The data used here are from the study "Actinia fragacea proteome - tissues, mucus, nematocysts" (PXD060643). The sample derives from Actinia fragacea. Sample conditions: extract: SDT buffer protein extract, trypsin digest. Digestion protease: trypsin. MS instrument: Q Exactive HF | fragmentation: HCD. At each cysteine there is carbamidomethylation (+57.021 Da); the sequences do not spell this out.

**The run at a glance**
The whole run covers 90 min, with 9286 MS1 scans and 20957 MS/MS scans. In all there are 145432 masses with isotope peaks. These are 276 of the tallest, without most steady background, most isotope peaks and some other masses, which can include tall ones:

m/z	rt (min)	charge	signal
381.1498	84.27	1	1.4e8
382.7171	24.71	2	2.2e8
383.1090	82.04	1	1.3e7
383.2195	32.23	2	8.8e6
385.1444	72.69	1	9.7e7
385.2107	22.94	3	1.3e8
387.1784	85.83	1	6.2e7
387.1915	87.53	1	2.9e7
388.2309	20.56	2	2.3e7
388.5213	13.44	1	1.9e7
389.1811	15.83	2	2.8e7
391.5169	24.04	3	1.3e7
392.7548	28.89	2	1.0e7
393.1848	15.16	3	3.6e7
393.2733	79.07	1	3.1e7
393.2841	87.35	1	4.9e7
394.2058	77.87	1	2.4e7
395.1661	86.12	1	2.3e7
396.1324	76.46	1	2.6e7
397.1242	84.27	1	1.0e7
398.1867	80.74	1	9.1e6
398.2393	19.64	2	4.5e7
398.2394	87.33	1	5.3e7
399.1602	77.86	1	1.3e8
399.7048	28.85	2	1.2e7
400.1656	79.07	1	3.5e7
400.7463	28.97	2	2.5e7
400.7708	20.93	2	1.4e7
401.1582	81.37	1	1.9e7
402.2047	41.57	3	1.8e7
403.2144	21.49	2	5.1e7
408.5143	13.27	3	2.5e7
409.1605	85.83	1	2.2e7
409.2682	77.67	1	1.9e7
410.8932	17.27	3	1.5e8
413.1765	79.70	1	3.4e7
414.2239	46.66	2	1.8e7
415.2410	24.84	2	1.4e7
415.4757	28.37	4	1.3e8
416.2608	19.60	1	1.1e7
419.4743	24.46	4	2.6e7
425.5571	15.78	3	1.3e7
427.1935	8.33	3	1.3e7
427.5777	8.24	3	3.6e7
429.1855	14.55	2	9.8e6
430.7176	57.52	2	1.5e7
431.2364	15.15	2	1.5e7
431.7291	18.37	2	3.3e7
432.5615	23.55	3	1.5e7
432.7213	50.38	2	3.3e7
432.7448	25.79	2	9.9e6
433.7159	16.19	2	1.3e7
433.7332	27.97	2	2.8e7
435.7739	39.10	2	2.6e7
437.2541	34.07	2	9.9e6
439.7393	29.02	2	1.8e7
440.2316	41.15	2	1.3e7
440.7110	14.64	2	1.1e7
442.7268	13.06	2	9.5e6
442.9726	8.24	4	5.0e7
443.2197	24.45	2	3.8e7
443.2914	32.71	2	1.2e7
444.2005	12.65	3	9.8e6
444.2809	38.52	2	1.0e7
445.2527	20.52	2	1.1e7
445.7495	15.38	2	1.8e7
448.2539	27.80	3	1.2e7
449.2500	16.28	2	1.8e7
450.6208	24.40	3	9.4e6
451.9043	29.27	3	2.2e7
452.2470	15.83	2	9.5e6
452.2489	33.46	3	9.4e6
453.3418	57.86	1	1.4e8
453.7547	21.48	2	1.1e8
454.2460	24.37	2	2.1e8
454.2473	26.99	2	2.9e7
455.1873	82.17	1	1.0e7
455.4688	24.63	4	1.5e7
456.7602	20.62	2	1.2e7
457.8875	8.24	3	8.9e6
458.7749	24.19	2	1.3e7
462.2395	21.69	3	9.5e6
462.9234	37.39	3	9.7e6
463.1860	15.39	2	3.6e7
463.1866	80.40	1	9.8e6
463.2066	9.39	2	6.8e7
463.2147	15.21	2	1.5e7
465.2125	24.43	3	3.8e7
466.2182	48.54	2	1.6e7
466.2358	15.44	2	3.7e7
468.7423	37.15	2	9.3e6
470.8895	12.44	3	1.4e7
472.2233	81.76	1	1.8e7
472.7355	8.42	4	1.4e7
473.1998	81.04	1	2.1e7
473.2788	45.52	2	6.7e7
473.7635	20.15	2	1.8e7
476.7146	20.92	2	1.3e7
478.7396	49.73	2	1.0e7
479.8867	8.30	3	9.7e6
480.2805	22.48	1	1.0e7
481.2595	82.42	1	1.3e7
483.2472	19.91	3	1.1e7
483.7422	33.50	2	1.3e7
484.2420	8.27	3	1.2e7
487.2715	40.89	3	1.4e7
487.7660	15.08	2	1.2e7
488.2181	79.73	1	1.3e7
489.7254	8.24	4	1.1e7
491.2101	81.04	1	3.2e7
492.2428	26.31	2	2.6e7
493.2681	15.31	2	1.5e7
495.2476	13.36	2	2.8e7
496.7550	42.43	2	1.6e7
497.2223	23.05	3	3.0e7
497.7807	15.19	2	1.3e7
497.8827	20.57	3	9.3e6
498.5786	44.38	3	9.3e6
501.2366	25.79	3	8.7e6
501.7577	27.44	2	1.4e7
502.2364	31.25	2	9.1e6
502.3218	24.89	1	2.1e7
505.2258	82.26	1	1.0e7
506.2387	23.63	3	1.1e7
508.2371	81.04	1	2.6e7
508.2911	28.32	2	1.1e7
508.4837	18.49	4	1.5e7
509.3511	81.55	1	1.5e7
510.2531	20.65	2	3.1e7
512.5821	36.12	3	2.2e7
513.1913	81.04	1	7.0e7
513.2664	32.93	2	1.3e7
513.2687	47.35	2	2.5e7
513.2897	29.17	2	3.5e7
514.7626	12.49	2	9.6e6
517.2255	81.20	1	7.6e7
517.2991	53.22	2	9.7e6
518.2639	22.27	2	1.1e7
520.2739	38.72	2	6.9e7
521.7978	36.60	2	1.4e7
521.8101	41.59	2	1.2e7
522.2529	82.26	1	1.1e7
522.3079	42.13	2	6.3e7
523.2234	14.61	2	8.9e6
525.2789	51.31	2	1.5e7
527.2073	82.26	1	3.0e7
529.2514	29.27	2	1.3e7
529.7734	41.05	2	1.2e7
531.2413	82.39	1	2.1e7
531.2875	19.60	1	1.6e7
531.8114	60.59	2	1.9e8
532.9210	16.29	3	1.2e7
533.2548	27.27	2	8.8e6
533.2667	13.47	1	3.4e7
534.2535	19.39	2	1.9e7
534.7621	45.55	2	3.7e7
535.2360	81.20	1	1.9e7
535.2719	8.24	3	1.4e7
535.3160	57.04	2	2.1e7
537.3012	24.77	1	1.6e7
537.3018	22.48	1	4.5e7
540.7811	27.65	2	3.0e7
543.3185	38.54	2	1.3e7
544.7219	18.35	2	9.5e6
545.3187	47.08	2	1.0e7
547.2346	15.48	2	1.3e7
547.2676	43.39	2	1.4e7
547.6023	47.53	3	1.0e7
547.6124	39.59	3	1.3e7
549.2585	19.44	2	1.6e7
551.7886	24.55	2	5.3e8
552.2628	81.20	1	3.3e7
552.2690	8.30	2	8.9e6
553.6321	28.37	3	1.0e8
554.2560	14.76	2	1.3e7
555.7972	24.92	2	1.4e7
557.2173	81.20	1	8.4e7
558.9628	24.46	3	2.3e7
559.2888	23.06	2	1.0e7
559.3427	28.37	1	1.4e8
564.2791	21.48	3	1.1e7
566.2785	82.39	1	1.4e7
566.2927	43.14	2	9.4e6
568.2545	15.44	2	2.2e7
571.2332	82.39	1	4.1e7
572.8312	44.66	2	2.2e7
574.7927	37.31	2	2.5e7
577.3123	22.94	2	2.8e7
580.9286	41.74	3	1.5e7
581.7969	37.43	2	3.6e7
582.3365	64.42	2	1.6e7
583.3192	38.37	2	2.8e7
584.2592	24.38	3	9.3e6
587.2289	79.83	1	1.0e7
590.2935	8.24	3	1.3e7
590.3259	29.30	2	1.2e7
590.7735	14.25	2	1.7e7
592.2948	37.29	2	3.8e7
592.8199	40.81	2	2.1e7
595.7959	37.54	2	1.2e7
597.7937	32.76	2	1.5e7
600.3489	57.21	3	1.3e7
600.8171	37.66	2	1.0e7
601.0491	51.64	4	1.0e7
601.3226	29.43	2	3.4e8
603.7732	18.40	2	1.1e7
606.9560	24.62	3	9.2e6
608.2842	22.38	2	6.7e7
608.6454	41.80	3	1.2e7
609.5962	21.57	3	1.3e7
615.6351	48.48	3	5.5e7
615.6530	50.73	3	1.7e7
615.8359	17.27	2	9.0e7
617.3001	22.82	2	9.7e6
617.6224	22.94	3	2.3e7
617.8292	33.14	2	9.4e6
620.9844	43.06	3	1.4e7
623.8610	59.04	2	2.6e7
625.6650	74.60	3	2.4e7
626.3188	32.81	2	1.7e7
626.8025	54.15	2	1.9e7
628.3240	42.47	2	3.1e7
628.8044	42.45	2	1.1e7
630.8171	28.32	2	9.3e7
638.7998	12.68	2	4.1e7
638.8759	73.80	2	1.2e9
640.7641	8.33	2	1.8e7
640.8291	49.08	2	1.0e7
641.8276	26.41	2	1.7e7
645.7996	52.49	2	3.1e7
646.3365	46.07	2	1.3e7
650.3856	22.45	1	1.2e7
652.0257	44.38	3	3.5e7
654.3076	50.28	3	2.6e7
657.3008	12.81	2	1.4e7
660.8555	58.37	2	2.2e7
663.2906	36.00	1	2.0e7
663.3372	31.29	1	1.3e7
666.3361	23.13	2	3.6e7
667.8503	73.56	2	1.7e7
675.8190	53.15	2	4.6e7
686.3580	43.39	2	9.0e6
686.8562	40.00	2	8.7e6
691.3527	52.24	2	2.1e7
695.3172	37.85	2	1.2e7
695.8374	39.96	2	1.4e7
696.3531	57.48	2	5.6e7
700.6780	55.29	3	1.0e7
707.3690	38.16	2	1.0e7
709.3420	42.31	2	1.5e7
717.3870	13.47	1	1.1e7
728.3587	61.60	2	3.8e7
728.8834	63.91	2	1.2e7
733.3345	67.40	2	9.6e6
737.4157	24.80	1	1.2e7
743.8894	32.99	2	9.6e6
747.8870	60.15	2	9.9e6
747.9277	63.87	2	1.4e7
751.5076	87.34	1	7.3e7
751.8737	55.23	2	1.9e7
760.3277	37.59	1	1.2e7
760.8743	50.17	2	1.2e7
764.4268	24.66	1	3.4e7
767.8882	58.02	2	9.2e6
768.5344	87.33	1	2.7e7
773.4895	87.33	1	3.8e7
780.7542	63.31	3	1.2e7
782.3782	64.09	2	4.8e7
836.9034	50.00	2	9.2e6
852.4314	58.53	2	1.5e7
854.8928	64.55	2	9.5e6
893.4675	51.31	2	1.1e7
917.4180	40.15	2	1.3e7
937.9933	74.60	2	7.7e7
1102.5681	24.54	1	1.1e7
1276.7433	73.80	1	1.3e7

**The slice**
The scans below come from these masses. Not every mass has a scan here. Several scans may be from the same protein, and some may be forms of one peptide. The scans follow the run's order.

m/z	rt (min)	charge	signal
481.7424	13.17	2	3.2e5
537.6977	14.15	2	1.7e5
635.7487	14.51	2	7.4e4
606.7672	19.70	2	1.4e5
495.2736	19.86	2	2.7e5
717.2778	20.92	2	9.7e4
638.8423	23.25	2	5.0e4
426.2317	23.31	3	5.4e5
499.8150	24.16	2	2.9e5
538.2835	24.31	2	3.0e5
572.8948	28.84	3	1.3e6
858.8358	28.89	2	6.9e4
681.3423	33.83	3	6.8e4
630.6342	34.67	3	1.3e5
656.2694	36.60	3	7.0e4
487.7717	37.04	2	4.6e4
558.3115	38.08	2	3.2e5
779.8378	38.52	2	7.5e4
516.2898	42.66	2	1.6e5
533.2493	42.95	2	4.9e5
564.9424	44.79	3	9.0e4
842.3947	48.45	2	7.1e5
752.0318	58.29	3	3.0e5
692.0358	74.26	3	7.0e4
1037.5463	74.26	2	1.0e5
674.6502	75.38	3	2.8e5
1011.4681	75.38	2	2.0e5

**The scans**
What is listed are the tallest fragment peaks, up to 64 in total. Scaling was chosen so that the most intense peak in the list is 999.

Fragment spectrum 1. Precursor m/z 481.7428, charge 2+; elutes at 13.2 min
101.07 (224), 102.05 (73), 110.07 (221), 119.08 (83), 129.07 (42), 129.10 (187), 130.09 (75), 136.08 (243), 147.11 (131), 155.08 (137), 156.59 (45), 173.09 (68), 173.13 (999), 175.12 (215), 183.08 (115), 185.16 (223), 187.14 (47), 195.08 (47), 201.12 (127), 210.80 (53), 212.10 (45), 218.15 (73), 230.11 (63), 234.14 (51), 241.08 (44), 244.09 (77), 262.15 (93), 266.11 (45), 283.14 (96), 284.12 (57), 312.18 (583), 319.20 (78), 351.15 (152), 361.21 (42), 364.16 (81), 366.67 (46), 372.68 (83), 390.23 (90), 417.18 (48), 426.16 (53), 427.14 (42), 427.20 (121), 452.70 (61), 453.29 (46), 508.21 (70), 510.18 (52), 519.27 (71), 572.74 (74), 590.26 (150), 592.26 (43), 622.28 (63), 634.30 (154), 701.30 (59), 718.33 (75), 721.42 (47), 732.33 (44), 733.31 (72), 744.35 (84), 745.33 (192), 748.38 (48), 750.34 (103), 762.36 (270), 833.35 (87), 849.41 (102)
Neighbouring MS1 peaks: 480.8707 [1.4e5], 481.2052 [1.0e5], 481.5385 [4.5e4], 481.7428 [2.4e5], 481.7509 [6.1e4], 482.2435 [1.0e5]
Call: SIQDEATAK - almost certain
Annotation:
| m/z | ion |
|---|---|
| 101.07 | imm. Q |
| 102.05 | imm. E |
| 129.10 | y1-H2O |
| 130.09 | y1-NH3 |
| 147.11 | y1 |
| 173.13 | a2 |
| 201.12 | b2 |
| 218.15 | y2 |
| 319.20 | y3 |
| 372.68 | y7-H2O++ |
| 390.23 | y4 |
| 519.27 | y5 |
| 634.30 | y6 |
| 744.35 | y7-H2O |
| 745.33 | b7 |
| 762.36 | y7 |

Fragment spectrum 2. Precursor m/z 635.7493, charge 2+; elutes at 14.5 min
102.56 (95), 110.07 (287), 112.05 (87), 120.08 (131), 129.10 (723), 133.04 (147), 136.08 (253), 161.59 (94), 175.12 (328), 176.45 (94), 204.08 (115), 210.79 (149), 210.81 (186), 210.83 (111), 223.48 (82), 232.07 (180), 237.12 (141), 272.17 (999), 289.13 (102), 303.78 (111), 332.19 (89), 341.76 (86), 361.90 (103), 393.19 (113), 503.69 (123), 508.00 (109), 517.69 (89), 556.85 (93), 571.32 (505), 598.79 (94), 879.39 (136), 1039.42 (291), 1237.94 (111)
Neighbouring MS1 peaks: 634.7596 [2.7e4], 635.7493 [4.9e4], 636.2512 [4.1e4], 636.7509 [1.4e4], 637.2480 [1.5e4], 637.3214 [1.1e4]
Call: ACCGSANYDPR - more likely than not
Annotation:
| m/z | ion |
|---|---|
| 133.04 | imm. C(cam) |
| 136.08 | imm. Y |
| 175.12 | y1 |
| 204.08 | a2 |
| 232.07 | b2 |
| 272.17 | y2 |
| 879.39 | y8 |
| 1039.42 | y9 |

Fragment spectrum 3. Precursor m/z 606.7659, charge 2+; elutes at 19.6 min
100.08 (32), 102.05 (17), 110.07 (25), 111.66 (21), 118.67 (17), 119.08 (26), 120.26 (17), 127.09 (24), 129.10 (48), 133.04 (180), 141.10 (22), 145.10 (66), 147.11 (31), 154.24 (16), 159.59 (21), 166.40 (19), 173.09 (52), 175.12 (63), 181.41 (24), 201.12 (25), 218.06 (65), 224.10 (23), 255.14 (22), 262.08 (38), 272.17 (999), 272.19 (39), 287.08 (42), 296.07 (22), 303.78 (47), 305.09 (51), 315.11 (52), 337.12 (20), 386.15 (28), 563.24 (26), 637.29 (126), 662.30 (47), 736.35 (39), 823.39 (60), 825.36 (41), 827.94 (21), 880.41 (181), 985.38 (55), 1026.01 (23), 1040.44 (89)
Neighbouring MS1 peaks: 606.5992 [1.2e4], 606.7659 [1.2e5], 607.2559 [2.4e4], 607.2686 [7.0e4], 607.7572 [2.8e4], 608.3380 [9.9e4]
Call: ATCGSVSYDPR - almost certain
Annotation:
| m/z | ion |
|---|---|
| 133.04 | imm. C(cam) |
| 145.10 | a2 |
| 173.09 | b2 |
| 175.12 | y1 |
| 218.06 | internal-CG |
| 255.14 | y2-NH3 |
| 262.08 | internal-TC |
| 272.17 | y2 |
| 287.08 | internal-CGS-H2O |
| 305.09 | internal-CGS |
| 315.11 | b3-H2O |
| 637.29 | y5 |
| 736.35 | y6 |
| 823.39 | y7 |
| 880.41 | y8 |
| 1040.44 | y9 |

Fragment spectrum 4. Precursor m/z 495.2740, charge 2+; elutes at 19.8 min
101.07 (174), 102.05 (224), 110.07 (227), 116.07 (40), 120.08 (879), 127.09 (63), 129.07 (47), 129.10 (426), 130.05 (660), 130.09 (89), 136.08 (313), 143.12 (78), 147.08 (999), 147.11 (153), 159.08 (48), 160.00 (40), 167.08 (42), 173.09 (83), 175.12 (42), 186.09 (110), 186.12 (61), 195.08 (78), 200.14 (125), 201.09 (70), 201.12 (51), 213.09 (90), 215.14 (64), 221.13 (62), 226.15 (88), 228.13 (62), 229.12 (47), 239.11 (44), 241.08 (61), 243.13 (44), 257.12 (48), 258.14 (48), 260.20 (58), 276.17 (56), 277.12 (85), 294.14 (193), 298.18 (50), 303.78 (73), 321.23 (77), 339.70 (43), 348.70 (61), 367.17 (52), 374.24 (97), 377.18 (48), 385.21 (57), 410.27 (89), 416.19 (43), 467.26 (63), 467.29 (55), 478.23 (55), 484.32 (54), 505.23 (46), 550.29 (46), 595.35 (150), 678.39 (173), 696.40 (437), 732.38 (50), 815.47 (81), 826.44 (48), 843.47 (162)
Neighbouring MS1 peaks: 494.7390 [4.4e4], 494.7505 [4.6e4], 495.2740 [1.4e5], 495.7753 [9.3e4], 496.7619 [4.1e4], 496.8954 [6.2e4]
Call: KPLAGQTFQ - almost certain
Annotation:
| m/z | ion |
|---|---|
| 101.07 | imm. Q |
| 120.08 | imm. F |
| 129.07 | y1-H2O |
| 130.05 | y1-NH3 |
| 147.08 | y1 |
| 186.09 | internal-GQ |
| 226.15 | b2 |
| 257.12 | internal-AGQ |
| 277.12 | y2-NH3 |
| 294.14 | y2 |
| 298.18 | b6++ |
| 321.23 | b3-H2O |
| 339.70 | b7-H2O++ |
| 348.70 | b7++ |
| 377.18 | y3-H2O |
| 410.27 | b4 |
| 467.26 | internal-PLAGQ |
| 467.29 | b5 |
| 505.23 | y4-H2O |
| 595.35 | b6 |
| 678.39 | b7-H2O |
| 696.40 | b7 |
| 815.47 | a8 |
| 826.44 | b8-NH3 |
| 843.47 | b8 |

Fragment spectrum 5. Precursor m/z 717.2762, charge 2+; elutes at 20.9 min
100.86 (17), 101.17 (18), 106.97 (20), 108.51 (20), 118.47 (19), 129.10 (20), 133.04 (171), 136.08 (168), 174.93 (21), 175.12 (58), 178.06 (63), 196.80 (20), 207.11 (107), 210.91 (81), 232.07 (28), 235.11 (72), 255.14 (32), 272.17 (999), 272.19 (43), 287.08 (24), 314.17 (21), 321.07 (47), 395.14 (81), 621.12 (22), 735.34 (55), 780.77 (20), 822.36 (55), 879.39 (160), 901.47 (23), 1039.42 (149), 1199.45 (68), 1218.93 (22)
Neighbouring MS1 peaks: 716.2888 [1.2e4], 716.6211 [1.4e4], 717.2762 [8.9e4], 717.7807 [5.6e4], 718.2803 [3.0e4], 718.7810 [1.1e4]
Call: YACCGSANYDPR - highly likely
Annotation:
| m/z | ion |
|---|---|
| 133.04 | imm. C(cam) |
| 136.08 | imm. Y |
| 175.12 | y1 |
| 207.11 | a2 |
| 232.07 | internal-AC |
| 235.11 | b2 |
| 255.14 | y2-NH3 |
| 272.17 | y2 |
| 321.07 | internal-CC |
| 395.14 | b3 |
| 735.34 | y6 |
| 822.36 | y7 |
| 879.39 | y8 |
| 1039.42 | y9 |
| 1199.45 | y10 |

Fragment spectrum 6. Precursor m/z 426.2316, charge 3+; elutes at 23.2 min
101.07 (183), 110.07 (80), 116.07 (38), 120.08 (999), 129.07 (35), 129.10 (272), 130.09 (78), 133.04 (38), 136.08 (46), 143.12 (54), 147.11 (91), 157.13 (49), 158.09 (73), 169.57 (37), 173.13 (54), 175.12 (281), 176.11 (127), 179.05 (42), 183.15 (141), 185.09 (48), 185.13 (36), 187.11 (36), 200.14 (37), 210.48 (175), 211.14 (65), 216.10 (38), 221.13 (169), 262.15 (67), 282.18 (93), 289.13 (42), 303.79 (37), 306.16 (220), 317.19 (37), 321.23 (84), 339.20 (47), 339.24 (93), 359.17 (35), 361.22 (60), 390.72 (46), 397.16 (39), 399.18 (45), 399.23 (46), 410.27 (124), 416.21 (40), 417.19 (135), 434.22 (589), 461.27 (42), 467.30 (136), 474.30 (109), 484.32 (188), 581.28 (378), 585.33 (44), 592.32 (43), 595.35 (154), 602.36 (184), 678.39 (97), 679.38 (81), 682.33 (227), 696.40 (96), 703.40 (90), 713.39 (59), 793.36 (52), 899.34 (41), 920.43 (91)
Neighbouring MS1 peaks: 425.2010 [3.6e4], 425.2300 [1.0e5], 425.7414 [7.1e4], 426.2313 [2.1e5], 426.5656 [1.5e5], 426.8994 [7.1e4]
Against scan 4, the neutral mass is about 287.14 Da heavier. The peaks in common include that scan's b4, b5, b6 and b7. Moved by the same mass: scan 4's y1 to 434.22 (y3 here), y2 to 581.28 (y4 here).
Call: KPLAGQTFQMR - almost certain
Annotation:
| m/z | ion |
|---|---|
| 101.07 | imm. Q |
| 120.08 | imm. F |
| 129.07 | internal-AG |
| 157.13 | internal-LA-CO |
| 158.09 | y1-NH3 |
| 175.12 | y1 |
| 183.15 | internal-PL-CO |
| 185.13 | internal-LA |
| 211.14 | internal-PL |
| 282.18 | internal-PLA |
| 289.13 | y2-NH3 |
| 306.16 | y2 |
| 321.23 | b3-H2O |
| 339.20 | internal-PLAG |
| 339.24 | b3 |
| 410.27 | b4 |
| 416.21 | y3-H2O |
| 417.19 | y3-NH3 |
| 434.22 | y3 |
| 467.30 | b5 |
| 581.28 | y4 |
| 595.35 | b6 |
| 678.39 | b7-H2O |
| 679.38 | b7-NH3 |
| 682.33 | y5 |
| 696.40 | b7 |
| 793.36 | y6-NH3 |
| 920.43 | y8-H2O |

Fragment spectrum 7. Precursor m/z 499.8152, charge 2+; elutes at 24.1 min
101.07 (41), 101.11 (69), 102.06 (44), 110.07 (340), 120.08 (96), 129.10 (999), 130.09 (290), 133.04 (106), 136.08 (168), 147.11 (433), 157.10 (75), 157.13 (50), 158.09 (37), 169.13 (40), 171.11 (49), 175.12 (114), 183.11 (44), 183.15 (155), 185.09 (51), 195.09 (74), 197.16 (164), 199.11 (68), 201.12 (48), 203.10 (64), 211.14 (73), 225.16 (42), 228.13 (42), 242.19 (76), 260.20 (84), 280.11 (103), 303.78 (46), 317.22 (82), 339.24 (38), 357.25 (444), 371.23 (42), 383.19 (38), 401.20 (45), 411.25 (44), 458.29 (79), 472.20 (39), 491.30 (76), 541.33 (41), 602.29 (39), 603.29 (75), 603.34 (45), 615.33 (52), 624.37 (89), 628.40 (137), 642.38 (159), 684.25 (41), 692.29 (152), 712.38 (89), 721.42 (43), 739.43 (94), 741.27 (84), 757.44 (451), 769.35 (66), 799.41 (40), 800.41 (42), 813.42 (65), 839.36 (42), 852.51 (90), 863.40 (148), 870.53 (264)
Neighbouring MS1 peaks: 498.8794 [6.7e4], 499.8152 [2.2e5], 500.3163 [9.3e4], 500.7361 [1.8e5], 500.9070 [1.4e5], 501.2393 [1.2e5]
Call: KIEGLTPLK - almost certain
Annotation:
| m/z | ion |
|---|---|
| 101.11 | a1 |
| 102.06 | imm. E |
| 129.10 | y1-H2O |
| 130.09 | y1-NH3 |
| 147.11 | y1 |
| 171.11 | internal-GL |
| 183.15 | internal-PL-CO |
| 199.11 | internal-TP |
| 211.14 | internal-PL |
| 225.16 | b2-NH3 |
| 242.19 | b2 |
| 260.20 | y2 |
| 339.24 | y3-H2O |
| 357.25 | y3 |
| 371.23 | b3 |
| 401.20 | internal-EGLT |
| 458.29 | y4 |
| 491.30 | precursor-NH3++ |
| 541.33 | b5 |
| 624.37 | b6-H2O |
| 628.40 | y6 |
| 642.38 | b6 |
| 721.42 | b7-H2O |
| 739.43 | b7 |
| 757.44 | y7 |
| 852.51 | b8 |
| 870.53 | y8 |
Probable second peptide in the scan: HGMWGDGLK, charge 2, m/z 500.73; its peaks: b2 195.09, y3 317.22, b6 684.25, b7 741.27, y8 863.40

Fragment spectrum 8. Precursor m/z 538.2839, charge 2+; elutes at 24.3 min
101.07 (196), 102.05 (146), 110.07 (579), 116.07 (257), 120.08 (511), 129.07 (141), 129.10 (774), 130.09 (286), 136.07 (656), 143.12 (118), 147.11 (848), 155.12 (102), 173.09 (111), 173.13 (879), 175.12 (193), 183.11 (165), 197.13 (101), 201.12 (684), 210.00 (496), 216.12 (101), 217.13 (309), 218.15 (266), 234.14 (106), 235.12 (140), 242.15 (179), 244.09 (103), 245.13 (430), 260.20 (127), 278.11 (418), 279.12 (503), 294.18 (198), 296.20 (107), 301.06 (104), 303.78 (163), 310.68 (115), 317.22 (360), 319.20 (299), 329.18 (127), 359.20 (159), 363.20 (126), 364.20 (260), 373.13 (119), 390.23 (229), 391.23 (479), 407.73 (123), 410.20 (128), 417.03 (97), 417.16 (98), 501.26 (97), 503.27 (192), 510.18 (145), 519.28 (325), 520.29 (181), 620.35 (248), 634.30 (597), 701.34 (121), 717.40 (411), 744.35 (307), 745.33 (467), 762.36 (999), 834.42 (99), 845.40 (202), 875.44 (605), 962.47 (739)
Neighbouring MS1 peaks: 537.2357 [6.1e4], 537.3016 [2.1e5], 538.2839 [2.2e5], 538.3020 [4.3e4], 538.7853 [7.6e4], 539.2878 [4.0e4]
Compared with scan 1, the neutral mass is about 113.08 Da heavier. The peaks in common include scan 1's y1, y2, y3, y4, y5, y6 and y7.
Call: LSIQDEATAK - almost certain
Annotation:
| m/z | ion |
|---|---|
| 101.07 | imm. Q |
| 102.05 | imm. E |
| 129.10 | y1-H2O |
| 130.09 | y1-NH3 |
| 147.11 | y1 |
| 173.09 | internal-AT |
| 173.13 | a2 |
| 183.11 | b2-H2O |
| 201.12 | b2 |
| 218.15 | y2 |
| 242.15 | internal-IQ |
| 244.09 | internal-QD |
| 296.20 | b3-H2O |
| 319.20 | y3 |
| 329.18 | internal-SIQ |
| 373.13 | internal-QDE |
| 390.23 | y4 |
| 417.16 | internal-DEAT |
| 501.26 | y5-H2O |
| 519.28 | y5 |
| 634.30 | y6 |
| 744.35 | y7-H2O |
| 745.33 | y7-NH3 |
| 762.36 | y7 |
| 875.44 | y8 |
| 962.47 | y9 |

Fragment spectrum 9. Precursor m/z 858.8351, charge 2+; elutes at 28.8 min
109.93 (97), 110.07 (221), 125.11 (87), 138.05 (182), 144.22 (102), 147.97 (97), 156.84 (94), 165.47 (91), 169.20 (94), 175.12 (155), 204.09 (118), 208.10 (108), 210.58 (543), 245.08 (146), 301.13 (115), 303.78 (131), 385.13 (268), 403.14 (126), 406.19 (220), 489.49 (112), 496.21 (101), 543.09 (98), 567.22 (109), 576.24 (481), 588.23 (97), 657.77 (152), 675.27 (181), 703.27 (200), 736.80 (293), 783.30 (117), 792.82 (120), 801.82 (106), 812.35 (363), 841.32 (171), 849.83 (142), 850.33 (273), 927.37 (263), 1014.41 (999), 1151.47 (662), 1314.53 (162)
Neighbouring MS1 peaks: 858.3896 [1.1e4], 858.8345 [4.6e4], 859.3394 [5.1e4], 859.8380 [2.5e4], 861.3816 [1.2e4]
Call: DEGTYHSDCFVCAR - almost certain
Annotation:
| m/z | ion |
|---|---|
| 110.07 | imm. H |
| 175.12 | y1 |
| 245.08 | b2 |
| 301.13 | internal-YH |
| 385.13 | b4-H2O |
| 403.14 | b4 |
| 406.19 | y3 |
| 567.22 | y9-H2O++ |
| 576.24 | y9++ |
| 657.77 | y10++ |
| 675.27 | a6 |
| 703.27 | b6 |
| 736.80 | y12++ |
| 792.82 | y13-NH3++ |
| 812.35 | y6 |
| 849.83 | precursor-H2O++ |
| 850.33 | precursor-NH3++ |
| 927.37 | y7 |
| 1014.41 | y8 |
| 1151.47 | y9 |
| 1314.53 | y10 |

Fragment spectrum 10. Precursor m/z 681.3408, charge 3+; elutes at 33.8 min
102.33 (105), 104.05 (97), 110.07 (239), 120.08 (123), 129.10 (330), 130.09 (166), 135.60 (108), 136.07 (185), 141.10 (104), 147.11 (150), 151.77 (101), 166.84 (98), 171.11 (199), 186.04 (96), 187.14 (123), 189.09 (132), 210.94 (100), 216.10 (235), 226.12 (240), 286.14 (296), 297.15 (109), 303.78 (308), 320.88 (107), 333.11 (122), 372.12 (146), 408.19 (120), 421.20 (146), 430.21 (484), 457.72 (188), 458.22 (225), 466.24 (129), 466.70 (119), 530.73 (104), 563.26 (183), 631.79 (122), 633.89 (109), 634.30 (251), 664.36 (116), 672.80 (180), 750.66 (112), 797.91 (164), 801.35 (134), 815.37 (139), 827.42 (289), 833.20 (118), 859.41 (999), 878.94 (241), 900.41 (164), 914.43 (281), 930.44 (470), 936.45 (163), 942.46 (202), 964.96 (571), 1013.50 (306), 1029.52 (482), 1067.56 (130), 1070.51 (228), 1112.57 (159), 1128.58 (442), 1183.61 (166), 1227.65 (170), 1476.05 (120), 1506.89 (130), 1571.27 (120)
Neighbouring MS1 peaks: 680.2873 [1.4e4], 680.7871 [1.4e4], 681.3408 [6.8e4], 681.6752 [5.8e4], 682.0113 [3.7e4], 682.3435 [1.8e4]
Call: IGDYGATHVVVAPQASEAEK - almost certain
Annotation:
| m/z | ion |
|---|---|
| 110.07 | imm. H |
| 129.10 | y1-H2O |
| 130.09 | y1-NH3 |
| 136.07 | imm. Y |
| 147.11 | y1 |
| 171.11 | b2 |
| 226.12 | internal-PQ |
| 286.14 | b3 |
| 297.15 | internal-APQ |
| 408.19 | b8++ |
| 421.20 | y8-H2O++ |
| 430.21 | y8++ |
| 457.72 | b9++ |
| 458.22 | y4-H2O |
| 563.26 | y5 |
| 634.30 | y6 |
| 815.37 | b8 |
| 859.41 | y8 |
| 878.94 | y17++ |
| 914.43 | b9 |
| 930.44 | y9 |
| 936.45 | y18++ |
| 964.96 | y19++ |
| 1013.50 | b10 |
| 1029.52 | y10 |
| 1112.57 | b11 |
| 1128.58 | y11 |
| 1183.61 | b12 |
| 1227.65 | y12 |

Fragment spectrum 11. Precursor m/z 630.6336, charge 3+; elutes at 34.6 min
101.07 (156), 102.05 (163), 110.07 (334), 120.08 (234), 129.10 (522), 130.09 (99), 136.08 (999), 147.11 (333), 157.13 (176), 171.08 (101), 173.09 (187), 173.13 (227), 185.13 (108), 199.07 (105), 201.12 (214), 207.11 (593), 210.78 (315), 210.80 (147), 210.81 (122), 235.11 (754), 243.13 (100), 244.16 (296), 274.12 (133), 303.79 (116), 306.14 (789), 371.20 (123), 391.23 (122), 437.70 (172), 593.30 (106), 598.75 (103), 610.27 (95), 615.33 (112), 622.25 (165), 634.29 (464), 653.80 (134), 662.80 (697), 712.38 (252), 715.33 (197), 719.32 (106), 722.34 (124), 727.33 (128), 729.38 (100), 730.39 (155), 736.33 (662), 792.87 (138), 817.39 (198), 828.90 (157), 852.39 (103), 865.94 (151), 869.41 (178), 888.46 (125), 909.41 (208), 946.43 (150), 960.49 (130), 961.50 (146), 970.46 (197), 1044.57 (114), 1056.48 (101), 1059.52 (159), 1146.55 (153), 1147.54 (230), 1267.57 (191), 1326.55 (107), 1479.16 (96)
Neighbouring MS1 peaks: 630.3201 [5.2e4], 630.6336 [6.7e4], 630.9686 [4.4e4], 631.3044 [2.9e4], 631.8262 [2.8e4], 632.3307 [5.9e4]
Call: unassigned

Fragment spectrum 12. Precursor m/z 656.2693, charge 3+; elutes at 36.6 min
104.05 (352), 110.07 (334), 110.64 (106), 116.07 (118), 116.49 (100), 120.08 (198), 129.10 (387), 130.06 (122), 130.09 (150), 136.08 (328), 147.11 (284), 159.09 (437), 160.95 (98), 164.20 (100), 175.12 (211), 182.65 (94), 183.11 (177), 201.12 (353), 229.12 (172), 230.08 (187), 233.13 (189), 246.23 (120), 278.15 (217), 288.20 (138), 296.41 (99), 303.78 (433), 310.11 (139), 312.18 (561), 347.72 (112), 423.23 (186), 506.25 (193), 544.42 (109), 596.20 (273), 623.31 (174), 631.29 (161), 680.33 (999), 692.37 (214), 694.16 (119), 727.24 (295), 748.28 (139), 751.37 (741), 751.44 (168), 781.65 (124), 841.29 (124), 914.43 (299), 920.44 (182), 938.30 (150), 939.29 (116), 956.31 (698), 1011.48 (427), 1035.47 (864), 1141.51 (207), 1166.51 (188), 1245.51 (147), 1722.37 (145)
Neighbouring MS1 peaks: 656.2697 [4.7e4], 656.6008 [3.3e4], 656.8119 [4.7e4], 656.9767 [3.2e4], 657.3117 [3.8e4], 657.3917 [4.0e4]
Call: DGHGGGDMNDPYAGAEFTR - almost certain
Annotation:
| m/z | ion |
|---|---|
| 104.05 | imm. M |
| 110.07 | imm. H |
| 120.08 | imm. F |
| 136.08 | imm. Y |
| 175.12 | y1 |
| 230.08 | internal-ND |
| 310.11 | b3 |
| 423.23 | y3 |
| 506.25 | y9++ |
| 596.20 | b7 |
| 623.31 | y5 |
| 680.33 | y6 |
| 727.24 | b8 |
| 751.37 | y7 |
| 841.29 | b9 |
| 914.43 | y8 |
| 938.30 | b10-H2O |
| 939.29 | b10-NH3 |
| 956.31 | b10 |
| 1011.48 | y9 |

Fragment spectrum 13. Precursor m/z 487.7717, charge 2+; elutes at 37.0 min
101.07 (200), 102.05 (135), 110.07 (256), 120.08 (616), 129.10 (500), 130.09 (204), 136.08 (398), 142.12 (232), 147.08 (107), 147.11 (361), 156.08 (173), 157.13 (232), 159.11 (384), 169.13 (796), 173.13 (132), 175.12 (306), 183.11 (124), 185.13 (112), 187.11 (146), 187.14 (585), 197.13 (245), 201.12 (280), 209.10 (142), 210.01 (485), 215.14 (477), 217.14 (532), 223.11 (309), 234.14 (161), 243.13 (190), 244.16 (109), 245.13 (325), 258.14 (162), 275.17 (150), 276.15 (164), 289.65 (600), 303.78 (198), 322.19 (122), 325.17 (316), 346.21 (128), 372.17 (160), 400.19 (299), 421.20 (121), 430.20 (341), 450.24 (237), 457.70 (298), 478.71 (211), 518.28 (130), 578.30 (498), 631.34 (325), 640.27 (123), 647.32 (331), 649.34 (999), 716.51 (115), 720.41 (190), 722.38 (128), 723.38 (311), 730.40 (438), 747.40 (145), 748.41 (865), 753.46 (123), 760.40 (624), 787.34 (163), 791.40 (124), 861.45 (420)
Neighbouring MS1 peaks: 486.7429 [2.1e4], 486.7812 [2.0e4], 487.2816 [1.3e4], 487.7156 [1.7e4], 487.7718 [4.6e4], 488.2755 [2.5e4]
Call: no peptide assigned

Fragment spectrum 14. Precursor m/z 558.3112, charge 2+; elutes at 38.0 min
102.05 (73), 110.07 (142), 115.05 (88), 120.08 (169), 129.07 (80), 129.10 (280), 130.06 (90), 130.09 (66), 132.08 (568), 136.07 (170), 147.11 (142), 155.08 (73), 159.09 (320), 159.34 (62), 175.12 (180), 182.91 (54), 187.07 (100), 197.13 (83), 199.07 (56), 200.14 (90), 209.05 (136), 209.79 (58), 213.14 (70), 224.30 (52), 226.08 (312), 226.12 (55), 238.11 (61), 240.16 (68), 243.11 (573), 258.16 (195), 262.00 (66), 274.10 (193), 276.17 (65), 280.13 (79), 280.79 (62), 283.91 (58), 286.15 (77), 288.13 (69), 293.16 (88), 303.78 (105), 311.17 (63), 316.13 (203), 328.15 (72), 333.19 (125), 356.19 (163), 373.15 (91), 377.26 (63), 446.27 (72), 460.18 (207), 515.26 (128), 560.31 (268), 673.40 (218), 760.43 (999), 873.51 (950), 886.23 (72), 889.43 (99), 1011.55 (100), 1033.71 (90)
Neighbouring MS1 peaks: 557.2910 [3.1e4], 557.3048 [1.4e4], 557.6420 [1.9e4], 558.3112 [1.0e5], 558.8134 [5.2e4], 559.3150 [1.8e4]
Call: NQLSLNLGTR - almost certain
Annotation:
| m/z | ion |
|---|---|
| 175.12 | y1 |
| 226.08 | b2-NH3 |
| 243.11 | b2 |
| 276.17 | y2 |
| 333.19 | y3 |
| 356.19 | b3 |
| 446.27 | y4 |
| 560.31 | y5 |
| 673.40 | y6 |
| 760.43 | y7 |
| 873.51 | y8 |

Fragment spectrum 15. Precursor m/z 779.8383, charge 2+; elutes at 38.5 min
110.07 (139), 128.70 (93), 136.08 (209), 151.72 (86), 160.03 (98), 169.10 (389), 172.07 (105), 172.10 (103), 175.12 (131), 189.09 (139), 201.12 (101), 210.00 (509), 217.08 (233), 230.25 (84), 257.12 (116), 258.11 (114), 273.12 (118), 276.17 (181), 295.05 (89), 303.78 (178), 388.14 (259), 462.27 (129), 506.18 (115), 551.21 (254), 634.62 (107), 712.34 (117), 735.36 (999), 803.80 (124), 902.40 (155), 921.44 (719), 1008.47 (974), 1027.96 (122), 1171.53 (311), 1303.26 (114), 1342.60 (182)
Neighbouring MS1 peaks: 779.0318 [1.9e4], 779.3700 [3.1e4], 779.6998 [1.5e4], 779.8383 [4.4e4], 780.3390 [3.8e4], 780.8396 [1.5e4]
Call: DTGNYSWGSESVTR - almost certain
Annotation:
| m/z | ion |
|---|---|
| 136.08 | imm. Y |
| 172.07 | internal-GN |
| 175.12 | y1 |
| 189.09 | a2 |
| 201.12 | internal-VT |
| 217.08 | b2 |
| 273.12 | internal-TGN |
| 276.17 | y2 |
| 388.14 | b4 |
| 462.27 | y4 |
| 551.21 | b5 |
| 735.36 | y7 |
| 921.44 | y8 |
| 1008.47 | y9 |
| 1171.53 | y10 |
| 1342.60 | y12 |

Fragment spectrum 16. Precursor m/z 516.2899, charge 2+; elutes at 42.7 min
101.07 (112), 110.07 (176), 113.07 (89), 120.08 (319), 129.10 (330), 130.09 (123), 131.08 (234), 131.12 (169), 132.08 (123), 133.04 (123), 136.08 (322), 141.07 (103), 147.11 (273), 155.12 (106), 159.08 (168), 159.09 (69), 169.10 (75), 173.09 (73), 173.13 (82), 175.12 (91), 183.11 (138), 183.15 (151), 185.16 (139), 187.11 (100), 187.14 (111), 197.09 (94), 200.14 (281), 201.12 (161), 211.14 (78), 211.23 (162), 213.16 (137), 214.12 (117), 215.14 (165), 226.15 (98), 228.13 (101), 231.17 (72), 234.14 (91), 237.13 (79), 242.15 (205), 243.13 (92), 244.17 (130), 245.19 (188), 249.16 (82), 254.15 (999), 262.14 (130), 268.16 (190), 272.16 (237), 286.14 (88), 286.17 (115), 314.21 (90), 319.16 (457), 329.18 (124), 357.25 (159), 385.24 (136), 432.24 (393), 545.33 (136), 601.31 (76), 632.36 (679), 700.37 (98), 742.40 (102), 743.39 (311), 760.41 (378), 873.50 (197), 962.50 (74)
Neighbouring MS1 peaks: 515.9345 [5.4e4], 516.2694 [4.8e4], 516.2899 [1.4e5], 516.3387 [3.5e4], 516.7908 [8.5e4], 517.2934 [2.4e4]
Call: GTLQSILGDK - almost certain
Annotation:
| m/z | ion |
|---|---|
| 101.07 | imm. Q |
| 129.10 | y1-H2O |
| 130.09 | y1-NH3 |
| 131.08 | a2 |
| 141.07 | b2-H2O |
| 147.11 | y1 |
| 159.08 | b2 |
| 173.13 | internal-SI-CO |
| 183.11 | internal-SI-H2O |
| 187.14 | internal-TL-CO |
| 201.12 | internal-SI |
| 215.14 | internal-TL |
| 242.15 | internal-LQ |
| 244.17 | a3 |
| 254.15 | b3-H2O |
| 262.14 | y2 |
| 272.16 | b3 |
| 286.14 | internal-LGD |
| 314.21 | internal-SIL |
| 319.16 | y3 |
| 329.18 | internal-LQS |
| 432.24 | y4 |
| 545.33 | y5 |
| 632.36 | y6 |
| 742.40 | y7-H2O |
| 743.39 | y7-NH3 |
| 760.41 | y7 |
| 873.50 | y8 |

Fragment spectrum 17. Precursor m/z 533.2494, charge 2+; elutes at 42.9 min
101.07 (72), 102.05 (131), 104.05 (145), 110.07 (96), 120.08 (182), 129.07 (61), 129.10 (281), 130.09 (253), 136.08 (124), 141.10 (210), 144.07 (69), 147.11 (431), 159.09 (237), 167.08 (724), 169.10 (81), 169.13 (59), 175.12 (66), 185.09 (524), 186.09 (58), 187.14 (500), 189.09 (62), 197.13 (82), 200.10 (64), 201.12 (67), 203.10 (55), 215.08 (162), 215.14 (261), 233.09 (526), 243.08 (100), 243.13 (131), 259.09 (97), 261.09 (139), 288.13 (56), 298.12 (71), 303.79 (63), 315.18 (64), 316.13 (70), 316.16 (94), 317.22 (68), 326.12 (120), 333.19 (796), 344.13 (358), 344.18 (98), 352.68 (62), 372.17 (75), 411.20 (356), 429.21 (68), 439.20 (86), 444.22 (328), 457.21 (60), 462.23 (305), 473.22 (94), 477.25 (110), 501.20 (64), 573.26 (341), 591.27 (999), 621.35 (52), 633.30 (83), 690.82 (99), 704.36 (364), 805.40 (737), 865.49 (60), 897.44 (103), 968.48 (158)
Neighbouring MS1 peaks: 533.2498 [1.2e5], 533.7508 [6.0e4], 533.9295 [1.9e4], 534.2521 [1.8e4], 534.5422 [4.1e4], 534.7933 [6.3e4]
Call: EMTLEEWK - almost certain
Annotation:
| m/z | ion |
|---|---|
| 102.05 | a1 |
| 104.05 | imm. M |
| 129.10 | y1-H2O |
| 130.09 | y1-NH3 |
| 147.11 | y1 |
| 159.09 | imm. W |
| 187.14 | internal-TL-CO |
| 197.13 | internal-TL-H2O |
| 215.14 | internal-TL |
| 233.09 | a2 |
| 243.08 | b2-H2O |
| 243.13 | internal-LE |
| 259.09 | internal-EE |
| 261.09 | b2 |
| 288.13 | internal-EW-CO |
| 298.12 | internal-EW-H2O |
| 315.18 | y2-H2O |
| 316.13 | internal-EW |
| 316.16 | y2-NH3 |
| 333.19 | y2 |
| 344.13 | b3-H2O |
| 344.18 | internal-TLE |
| 352.68 | y5++ |
| 372.17 | internal-LEE |
| 444.22 | y3-H2O |
| 457.21 | b4-H2O |
| 462.23 | y3 |
| 473.22 | internal-TLEE |
| 573.26 | y4-H2O |
| 591.27 | y4 |
| 704.36 | y5 |
| 805.40 | y6 |

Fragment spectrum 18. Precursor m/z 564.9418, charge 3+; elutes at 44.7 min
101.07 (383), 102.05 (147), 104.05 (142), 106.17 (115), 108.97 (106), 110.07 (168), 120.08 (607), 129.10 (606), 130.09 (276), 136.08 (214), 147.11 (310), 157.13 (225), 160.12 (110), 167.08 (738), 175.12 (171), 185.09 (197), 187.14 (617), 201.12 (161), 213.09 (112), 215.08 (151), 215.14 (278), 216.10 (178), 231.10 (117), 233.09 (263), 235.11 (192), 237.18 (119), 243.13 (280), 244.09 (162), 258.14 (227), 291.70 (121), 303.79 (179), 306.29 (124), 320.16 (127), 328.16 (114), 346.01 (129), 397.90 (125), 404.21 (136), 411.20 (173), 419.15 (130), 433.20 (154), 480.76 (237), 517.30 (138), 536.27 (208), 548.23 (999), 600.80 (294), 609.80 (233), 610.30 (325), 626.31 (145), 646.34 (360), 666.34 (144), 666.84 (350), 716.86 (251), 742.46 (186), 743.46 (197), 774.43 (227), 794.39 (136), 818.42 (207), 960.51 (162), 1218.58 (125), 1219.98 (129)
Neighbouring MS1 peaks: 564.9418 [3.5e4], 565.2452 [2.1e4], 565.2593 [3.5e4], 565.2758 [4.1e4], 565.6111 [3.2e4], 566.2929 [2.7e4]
Against scan 17, the neutral mass is about 627.32 Da heavier. Shared peaks include scan 17's y1. Shifted by that mass, divided by the ion's charge: that scan's y2 to 960.51 (y7 here), y4 to 1218.58 (y9 here), y5++ to 666.34 (y10++ here).
Call: EMTLEEWKEIQEK - almost certain
Annotation:
| m/z | ion |
|---|---|
| 101.07 | imm. Q |
| 102.05 | a1 |
| 104.05 | imm. M |
| 129.10 | y1-H2O |
| 130.09 | y1-NH3 |
| 147.11 | y1 |
| 233.09 | a2 |
| 258.14 | y2-H2O |
| 404.21 | y3 |
| 480.76 | y7++ |
| 517.30 | y4 |
| 536.27 | y8-H2O++ |
| 600.80 | y9-H2O++ |
| 609.80 | y9++ |
| 610.30 | y9++ isotope |
| 646.34 | y5 |
| 666.34 | y10++ |
| 716.86 | y11++ |
| 774.43 | y6 |
| 960.51 | y7 |
| 1218.58 | y9 |

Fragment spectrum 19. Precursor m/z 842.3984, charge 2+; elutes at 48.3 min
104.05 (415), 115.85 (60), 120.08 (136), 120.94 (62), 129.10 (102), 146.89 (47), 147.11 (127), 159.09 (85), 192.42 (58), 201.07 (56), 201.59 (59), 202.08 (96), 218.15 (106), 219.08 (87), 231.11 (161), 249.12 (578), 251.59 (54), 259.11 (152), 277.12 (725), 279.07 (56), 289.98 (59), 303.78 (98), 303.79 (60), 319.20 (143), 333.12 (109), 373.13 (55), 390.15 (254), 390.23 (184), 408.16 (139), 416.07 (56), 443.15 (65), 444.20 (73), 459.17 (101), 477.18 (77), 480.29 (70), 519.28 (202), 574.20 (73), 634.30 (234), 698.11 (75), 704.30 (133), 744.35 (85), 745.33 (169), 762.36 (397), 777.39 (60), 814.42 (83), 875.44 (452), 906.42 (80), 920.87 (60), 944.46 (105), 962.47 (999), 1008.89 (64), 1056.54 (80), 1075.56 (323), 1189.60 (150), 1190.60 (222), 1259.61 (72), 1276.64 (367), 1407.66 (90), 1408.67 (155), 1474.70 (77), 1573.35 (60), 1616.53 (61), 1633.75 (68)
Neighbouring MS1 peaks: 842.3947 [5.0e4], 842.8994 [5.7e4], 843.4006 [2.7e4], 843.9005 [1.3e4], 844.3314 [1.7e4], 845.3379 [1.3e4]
Against scan 8, the neutral mass is about 608.23 Da heavier. Shared peaks include that scan's y2, y3, y4, y5, y6, y7, y8 and y9.
Call: EFMSNLSIQDEATAK - almost certain
Annotation:
| m/z | ion |
|---|---|
| 104.05 | imm. M |
| 120.08 | imm. F |
| 129.10 | y1-H2O |
| 147.11 | y1 |
| 201.07 | internal-MS-H2O |
| 202.08 | internal-SN |
| 218.15 | y2 |
| 219.08 | internal-MS |
| 249.12 | a2 |
| 259.11 | b2-H2O |
| 277.12 | b2 |
| 319.20 | y3 |
| 333.12 | internal-MSN |
| 373.13 | internal-QDE |
| 390.15 | b3-H2O |
| 390.23 | y4 |
| 408.16 | b3 |
| 444.20 | internal-SIQD |
| 477.18 | b4-H2O |
| 519.28 | y5 |
| 634.30 | y6 |
| 704.30 | b6-H2O |
| 744.35 | y7-H2O |
| 745.33 | y7-NH3 |
| 762.36 | y7 |
| 875.44 | y8 |
| 944.46 | y9-H2O |
| 962.47 | y9 |
| 1075.56 | y10 |
| 1189.60 | y11 |
| 1259.61 | y12-NH3 |
| 1276.64 | y12 |
| 1407.66 | y13 |

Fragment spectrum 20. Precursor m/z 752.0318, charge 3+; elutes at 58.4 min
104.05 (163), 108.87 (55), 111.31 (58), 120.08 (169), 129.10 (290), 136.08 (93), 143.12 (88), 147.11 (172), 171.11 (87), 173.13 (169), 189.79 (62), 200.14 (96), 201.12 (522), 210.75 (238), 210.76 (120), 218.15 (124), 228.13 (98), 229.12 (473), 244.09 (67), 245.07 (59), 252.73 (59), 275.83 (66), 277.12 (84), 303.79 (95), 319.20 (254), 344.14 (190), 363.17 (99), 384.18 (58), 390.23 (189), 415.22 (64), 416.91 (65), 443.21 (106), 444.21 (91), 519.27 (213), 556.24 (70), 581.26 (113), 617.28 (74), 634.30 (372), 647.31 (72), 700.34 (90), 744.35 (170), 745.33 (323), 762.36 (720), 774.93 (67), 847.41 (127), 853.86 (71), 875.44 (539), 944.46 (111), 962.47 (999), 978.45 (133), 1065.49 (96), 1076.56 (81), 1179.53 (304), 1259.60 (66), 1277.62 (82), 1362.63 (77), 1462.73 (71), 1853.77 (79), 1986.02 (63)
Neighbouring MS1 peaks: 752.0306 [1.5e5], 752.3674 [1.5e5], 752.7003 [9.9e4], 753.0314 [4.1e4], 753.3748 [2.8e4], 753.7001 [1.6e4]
Call: no confident match

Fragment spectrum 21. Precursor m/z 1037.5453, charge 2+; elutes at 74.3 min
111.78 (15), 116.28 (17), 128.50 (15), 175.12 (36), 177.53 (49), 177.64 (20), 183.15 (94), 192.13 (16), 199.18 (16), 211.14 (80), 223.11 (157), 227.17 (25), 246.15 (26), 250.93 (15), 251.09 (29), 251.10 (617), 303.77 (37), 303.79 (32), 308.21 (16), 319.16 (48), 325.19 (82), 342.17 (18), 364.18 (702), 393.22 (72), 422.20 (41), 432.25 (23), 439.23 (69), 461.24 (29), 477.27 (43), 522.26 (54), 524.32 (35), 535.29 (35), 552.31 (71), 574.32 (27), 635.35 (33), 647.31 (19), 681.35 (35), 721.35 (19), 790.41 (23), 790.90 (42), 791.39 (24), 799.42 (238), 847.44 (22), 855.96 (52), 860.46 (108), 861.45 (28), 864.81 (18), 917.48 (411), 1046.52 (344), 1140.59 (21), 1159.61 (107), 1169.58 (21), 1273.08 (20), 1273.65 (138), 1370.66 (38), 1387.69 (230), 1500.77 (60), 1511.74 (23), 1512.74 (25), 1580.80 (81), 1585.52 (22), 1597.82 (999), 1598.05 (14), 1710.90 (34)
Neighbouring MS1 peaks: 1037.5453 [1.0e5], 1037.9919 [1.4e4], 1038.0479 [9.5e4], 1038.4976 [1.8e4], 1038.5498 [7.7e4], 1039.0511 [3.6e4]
Call: SYLLPINNLEGPQLEFAR - almost certain
Annotation:
| m/z | ion |
|---|---|
| 175.12 | y1 |
| 183.15 | internal-LP-CO |
| 199.18 | internal-LL-CO |
| 211.14 | internal-LP |
| 223.11 | a2 |
| 227.17 | internal-LL |
| 246.15 | y2 |
| 251.10 | b2 |
| 325.19 | internal-PIN |
| 342.17 | internal-INN |
| 364.18 | b3 |
| 393.22 | y3 |
| 439.23 | internal-PINN |
| 461.24 | internal-LEFA |
| 477.27 | b4 |
| 522.26 | y4 |
| 552.31 | internal-PINNL |
| 574.32 | b5 |
| 635.35 | y5 |
| 681.35 | internal-PINNLE |
| 790.41 | y14-H2O++ |
| 790.90 | y14-NH3++ |
| 799.42 | y14++ |
| 847.44 | y15-NH3++ |
| 855.96 | y15++ |
| 860.46 | y7 |
| 917.48 | y8 |
| 1046.52 | y9 |
| 1140.59 | b10-NH3 |
| 1159.61 | y10 |
| 1273.65 | y11 |
| 1370.66 | y12-NH3 |
| 1387.69 | y12 |
| 1500.77 | y13 |
| 1580.80 | y14-NH3 |
| 1597.82 | y14 |
| 1710.90 | y15 |

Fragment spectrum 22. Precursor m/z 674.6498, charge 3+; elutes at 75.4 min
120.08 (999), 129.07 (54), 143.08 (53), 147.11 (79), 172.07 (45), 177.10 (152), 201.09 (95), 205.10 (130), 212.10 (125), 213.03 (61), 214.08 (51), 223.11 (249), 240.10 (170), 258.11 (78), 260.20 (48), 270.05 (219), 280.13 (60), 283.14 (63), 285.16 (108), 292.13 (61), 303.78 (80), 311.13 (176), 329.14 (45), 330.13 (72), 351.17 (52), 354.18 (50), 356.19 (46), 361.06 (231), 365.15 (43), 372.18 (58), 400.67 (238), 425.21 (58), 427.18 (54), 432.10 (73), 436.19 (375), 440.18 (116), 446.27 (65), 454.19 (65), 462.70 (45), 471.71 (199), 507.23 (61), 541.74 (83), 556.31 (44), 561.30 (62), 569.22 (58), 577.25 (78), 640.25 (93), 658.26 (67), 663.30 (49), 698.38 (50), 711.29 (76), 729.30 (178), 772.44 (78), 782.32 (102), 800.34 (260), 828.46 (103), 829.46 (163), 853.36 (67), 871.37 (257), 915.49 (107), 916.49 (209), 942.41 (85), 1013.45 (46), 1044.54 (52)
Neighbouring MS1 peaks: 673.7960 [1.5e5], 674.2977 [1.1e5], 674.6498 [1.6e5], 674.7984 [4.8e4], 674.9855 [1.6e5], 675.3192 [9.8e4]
Call: EQAEEAAAAAASALGNISSGFG - almost certain
Annotation:
| m/z | ion |
|---|---|
| 120.08 | imm. F |
| 143.08 | internal-AA |
| 172.07 | internal-GN |
| 201.09 | internal-AE |
| 205.10 | y2-H2O |
| 223.11 | y2 |
| 240.10 | b2-H2O |
| 258.11 | b2 |
| 280.13 | y3 |
| 285.16 | internal-LGN |
| 292.13 | internal-SGF |
| 311.13 | b3-H2O |
| 329.14 | b3 |
| 330.13 | internal-AEE |
| 356.19 | internal-ALGN |
| 372.18 | internal-GNIS |
| 440.18 | b4-H2O |
| 454.19 | y5 |
| 569.22 | b5-H2O |
| 640.25 | b6-H2O |
| 658.26 | b6 |
| 663.30 | y7-H2O |
| 711.29 | b7-H2O |
| 729.30 | b7 |
| 782.32 | b8-H2O |
| 800.34 | b8 |
| 853.36 | b9-H2O |
| 871.37 | b9 |
| 942.41 | b10 |
| 1013.45 | b11 |

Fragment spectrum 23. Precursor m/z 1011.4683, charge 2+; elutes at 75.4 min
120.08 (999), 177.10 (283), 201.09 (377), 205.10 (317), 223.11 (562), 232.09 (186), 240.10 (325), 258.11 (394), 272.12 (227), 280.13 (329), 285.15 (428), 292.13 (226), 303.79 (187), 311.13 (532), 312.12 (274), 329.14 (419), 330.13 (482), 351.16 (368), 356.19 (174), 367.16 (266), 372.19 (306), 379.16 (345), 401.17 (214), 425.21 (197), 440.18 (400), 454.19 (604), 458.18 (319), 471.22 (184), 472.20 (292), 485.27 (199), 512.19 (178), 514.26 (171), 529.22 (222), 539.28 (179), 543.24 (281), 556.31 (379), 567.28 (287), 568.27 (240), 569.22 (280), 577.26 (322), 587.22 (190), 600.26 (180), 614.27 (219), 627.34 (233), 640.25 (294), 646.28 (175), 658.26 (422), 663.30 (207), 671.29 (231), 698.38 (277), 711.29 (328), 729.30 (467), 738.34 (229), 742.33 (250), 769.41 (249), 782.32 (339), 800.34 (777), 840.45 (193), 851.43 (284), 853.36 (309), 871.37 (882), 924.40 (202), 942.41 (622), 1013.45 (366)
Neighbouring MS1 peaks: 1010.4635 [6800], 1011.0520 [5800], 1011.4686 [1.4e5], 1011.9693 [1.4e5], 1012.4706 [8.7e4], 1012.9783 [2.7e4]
Same neutral mass as scan 22, at another charge and at about the same time. Shared peaks include that scan's b7, b8, b9, b10, b11, y2, y3 and y5.
Call: EQAEEAAAAAASALGNISSGFG - almost certain
Annotation:
| m/z | ion |
|---|---|
| 120.08 | imm. F |
| 201.09 | internal-AE |
| 205.10 | y2-H2O |
| 223.11 | y2 |
| 232.09 | internal-SSG |
| 240.10 | b2-H2O |
| 258.11 | b2 |
| 272.12 | internal-EAA |
| 280.13 | y3 |
| 285.15 | internal-LGN |
| 292.13 | internal-SGF |
| 311.13 | b3-H2O |
| 312.12 | b3-NH3 |
| 329.14 | b3 |
| 330.13 | internal-AEE |
| 356.19 | internal-ALGN |
| 367.16 | y4 |
| 372.19 | internal-GNIS |
| 379.16 | internal-SSGF |
| 401.17 | internal-AEEA |
| 440.18 | b4-H2O |
| 454.19 | y5 |
| 458.18 | b4 |
| 567.28 | y6 |
| 569.22 | b5-H2O |
| 587.22 | b5 |
| 640.25 | b6-H2O |
| 658.26 | b6 |
| 663.30 | y7-H2O |
| 711.29 | b7-H2O |
| 729.30 | b7 |
| 738.34 | y8 |
| 782.32 | b8-H2O |
| 800.34 | b8 |
| 851.43 | y9 |
| 853.36 | b9-H2O |
| 871.37 | b9 |
| 924.40 | b10-H2O |
| 942.41 | b10 |
| 1013.45 | b11 |

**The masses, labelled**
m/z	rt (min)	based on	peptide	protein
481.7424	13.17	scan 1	SIQDEATAK	Flagellar radial spoke protein 2-like (A0A6P8INH3)
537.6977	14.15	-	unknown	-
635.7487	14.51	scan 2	ACCGSANYDPR (uncertain)	Galaxin-like (A0A6P8J5B9), if the peptide is right
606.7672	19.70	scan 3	ATCGSVSYDPR	Galaxin-like (A0A6P8J5B9)
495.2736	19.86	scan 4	KPLAGQTFQ	Four and a half LIM domains protein 2-like (A0A6P8IAU5)
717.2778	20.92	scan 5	YACCGSANYDPR	Galaxin-like (A0A6P8J5B9)
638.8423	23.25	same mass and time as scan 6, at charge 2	KPLAGQTFQMR	Four and a half LIM domains protein 2-like (A0A6P8IAU5)
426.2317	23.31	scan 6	KPLAGQTFQMR	Four and a half LIM domains protein 2-like (A0A6P8IAU5)
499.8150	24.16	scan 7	KIEGLTPLK	Bleomycin hydrolase (A0A6P8I4L2)
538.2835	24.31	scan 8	LSIQDEATAK	Flagellar radial spoke protein 2-like (A0A6P8INH3)
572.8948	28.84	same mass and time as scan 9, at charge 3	DEGTYHSDCFVCAR	Four and a half LIM domains protein 2-like (A0A6P8IAU5)
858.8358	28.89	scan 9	DEGTYHSDCFVCAR	Four and a half LIM domains protein 2-like (A0A6P8IAU5)
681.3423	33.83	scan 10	IGDYGATHVVVAPQASEAEK	Uncharacterized protein LOC116307204 isoform X1 (A0A6P8J5M8)
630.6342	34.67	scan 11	unknown	-
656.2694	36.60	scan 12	DGHGGGDMNDPYAGAEFTR	Eukaryotic translation initiation factor 4B-like isoform X1 (A0A6P8I5I8)
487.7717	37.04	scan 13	unknown	-
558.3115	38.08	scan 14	NQLSLNLGTR	Bleomycin hydrolase (A0A6P8I4L2)
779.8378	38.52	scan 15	DTGNYSWGSESVTR	40S ribosomal protein S8 (A0A6P8IUU3)
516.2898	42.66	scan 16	GTLQSILGDK	D-lactate dehydrogenase (cytochrome) (A0A6P8GY31)
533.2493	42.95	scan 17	EMTLEEWK	Plasminogen activator inhibitor 1 RNA-binding protein-like isoform X1 (A0A6P8IIE3)
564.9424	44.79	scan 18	EMTLEEWKEIQEK	Plasminogen activator inhibitor 1 RNA-binding protein-like isoform X1 (A0A6P8IIE3)
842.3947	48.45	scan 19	EFMSNLSIQDEATAK	Flagellar radial spoke protein 2-like (A0A6P8INH3)
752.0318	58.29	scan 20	unknown	-
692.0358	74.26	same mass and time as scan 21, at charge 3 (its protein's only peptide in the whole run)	SYLLPINNLEGPQLEFAR	Uncharacterized protein LOC116295421 (A0A6P8HUV1) (rests on one peptide)
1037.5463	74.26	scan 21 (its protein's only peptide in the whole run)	SYLLPINNLEGPQLEFAR	Uncharacterized protein LOC116295421 (A0A6P8HUV1) (rests on one peptide)
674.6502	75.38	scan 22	EQAEEAAAAAASALGNISSGFG	Flagellar radial spoke protein 2-like (A0A6P8INH3)
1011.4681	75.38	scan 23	EQAEEAAAAAASALGNISSGFG	Flagellar radial spoke protein 2-like (A0A6P8INH3)

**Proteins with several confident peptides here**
- Scans 1, 8, 19, 22 and 23: 4 peptides of Flagellar radial spoke protein 2-like (LOC116303235, A0A6P8INH3, Actinia tenebrosa). These scans cover residues 48-62 and 165-186 of its 187 residues.
- Scans 3 and 5: 2 peptides of Galaxin-like (LOC116308923, A0A6P8J5B9, Actinia tenebrosa). These scans cover residues 42-52 and 69-80 of its 202 residues. Scan 2 may belong here too.
- Scans 4, 6 and 9: 3 peptides of Four and a half LIM domains protein 2-like (LOC116299766, A0A6P8IAU5, Actinia tenebrosa). These scans cover residues 36-46 and 81-94 of its 180 residues.
- Scans 7 and 14: 2 peptides of Bleomycin hydrolase (LOC116295917, A0A6P8I4L2, Actinia tenebrosa). These scans cover residues 30-39 and 249-257 of its 488 residues.
- Scans 17 and 18: 2 peptides of Plasminogen activator inhibitor 1 RNA-binding protein-like isoform X1 (LOC116301688, A0A6P8IIE3, Actinia tenebrosa). These scans cover residues 264-276 of its 402 residues.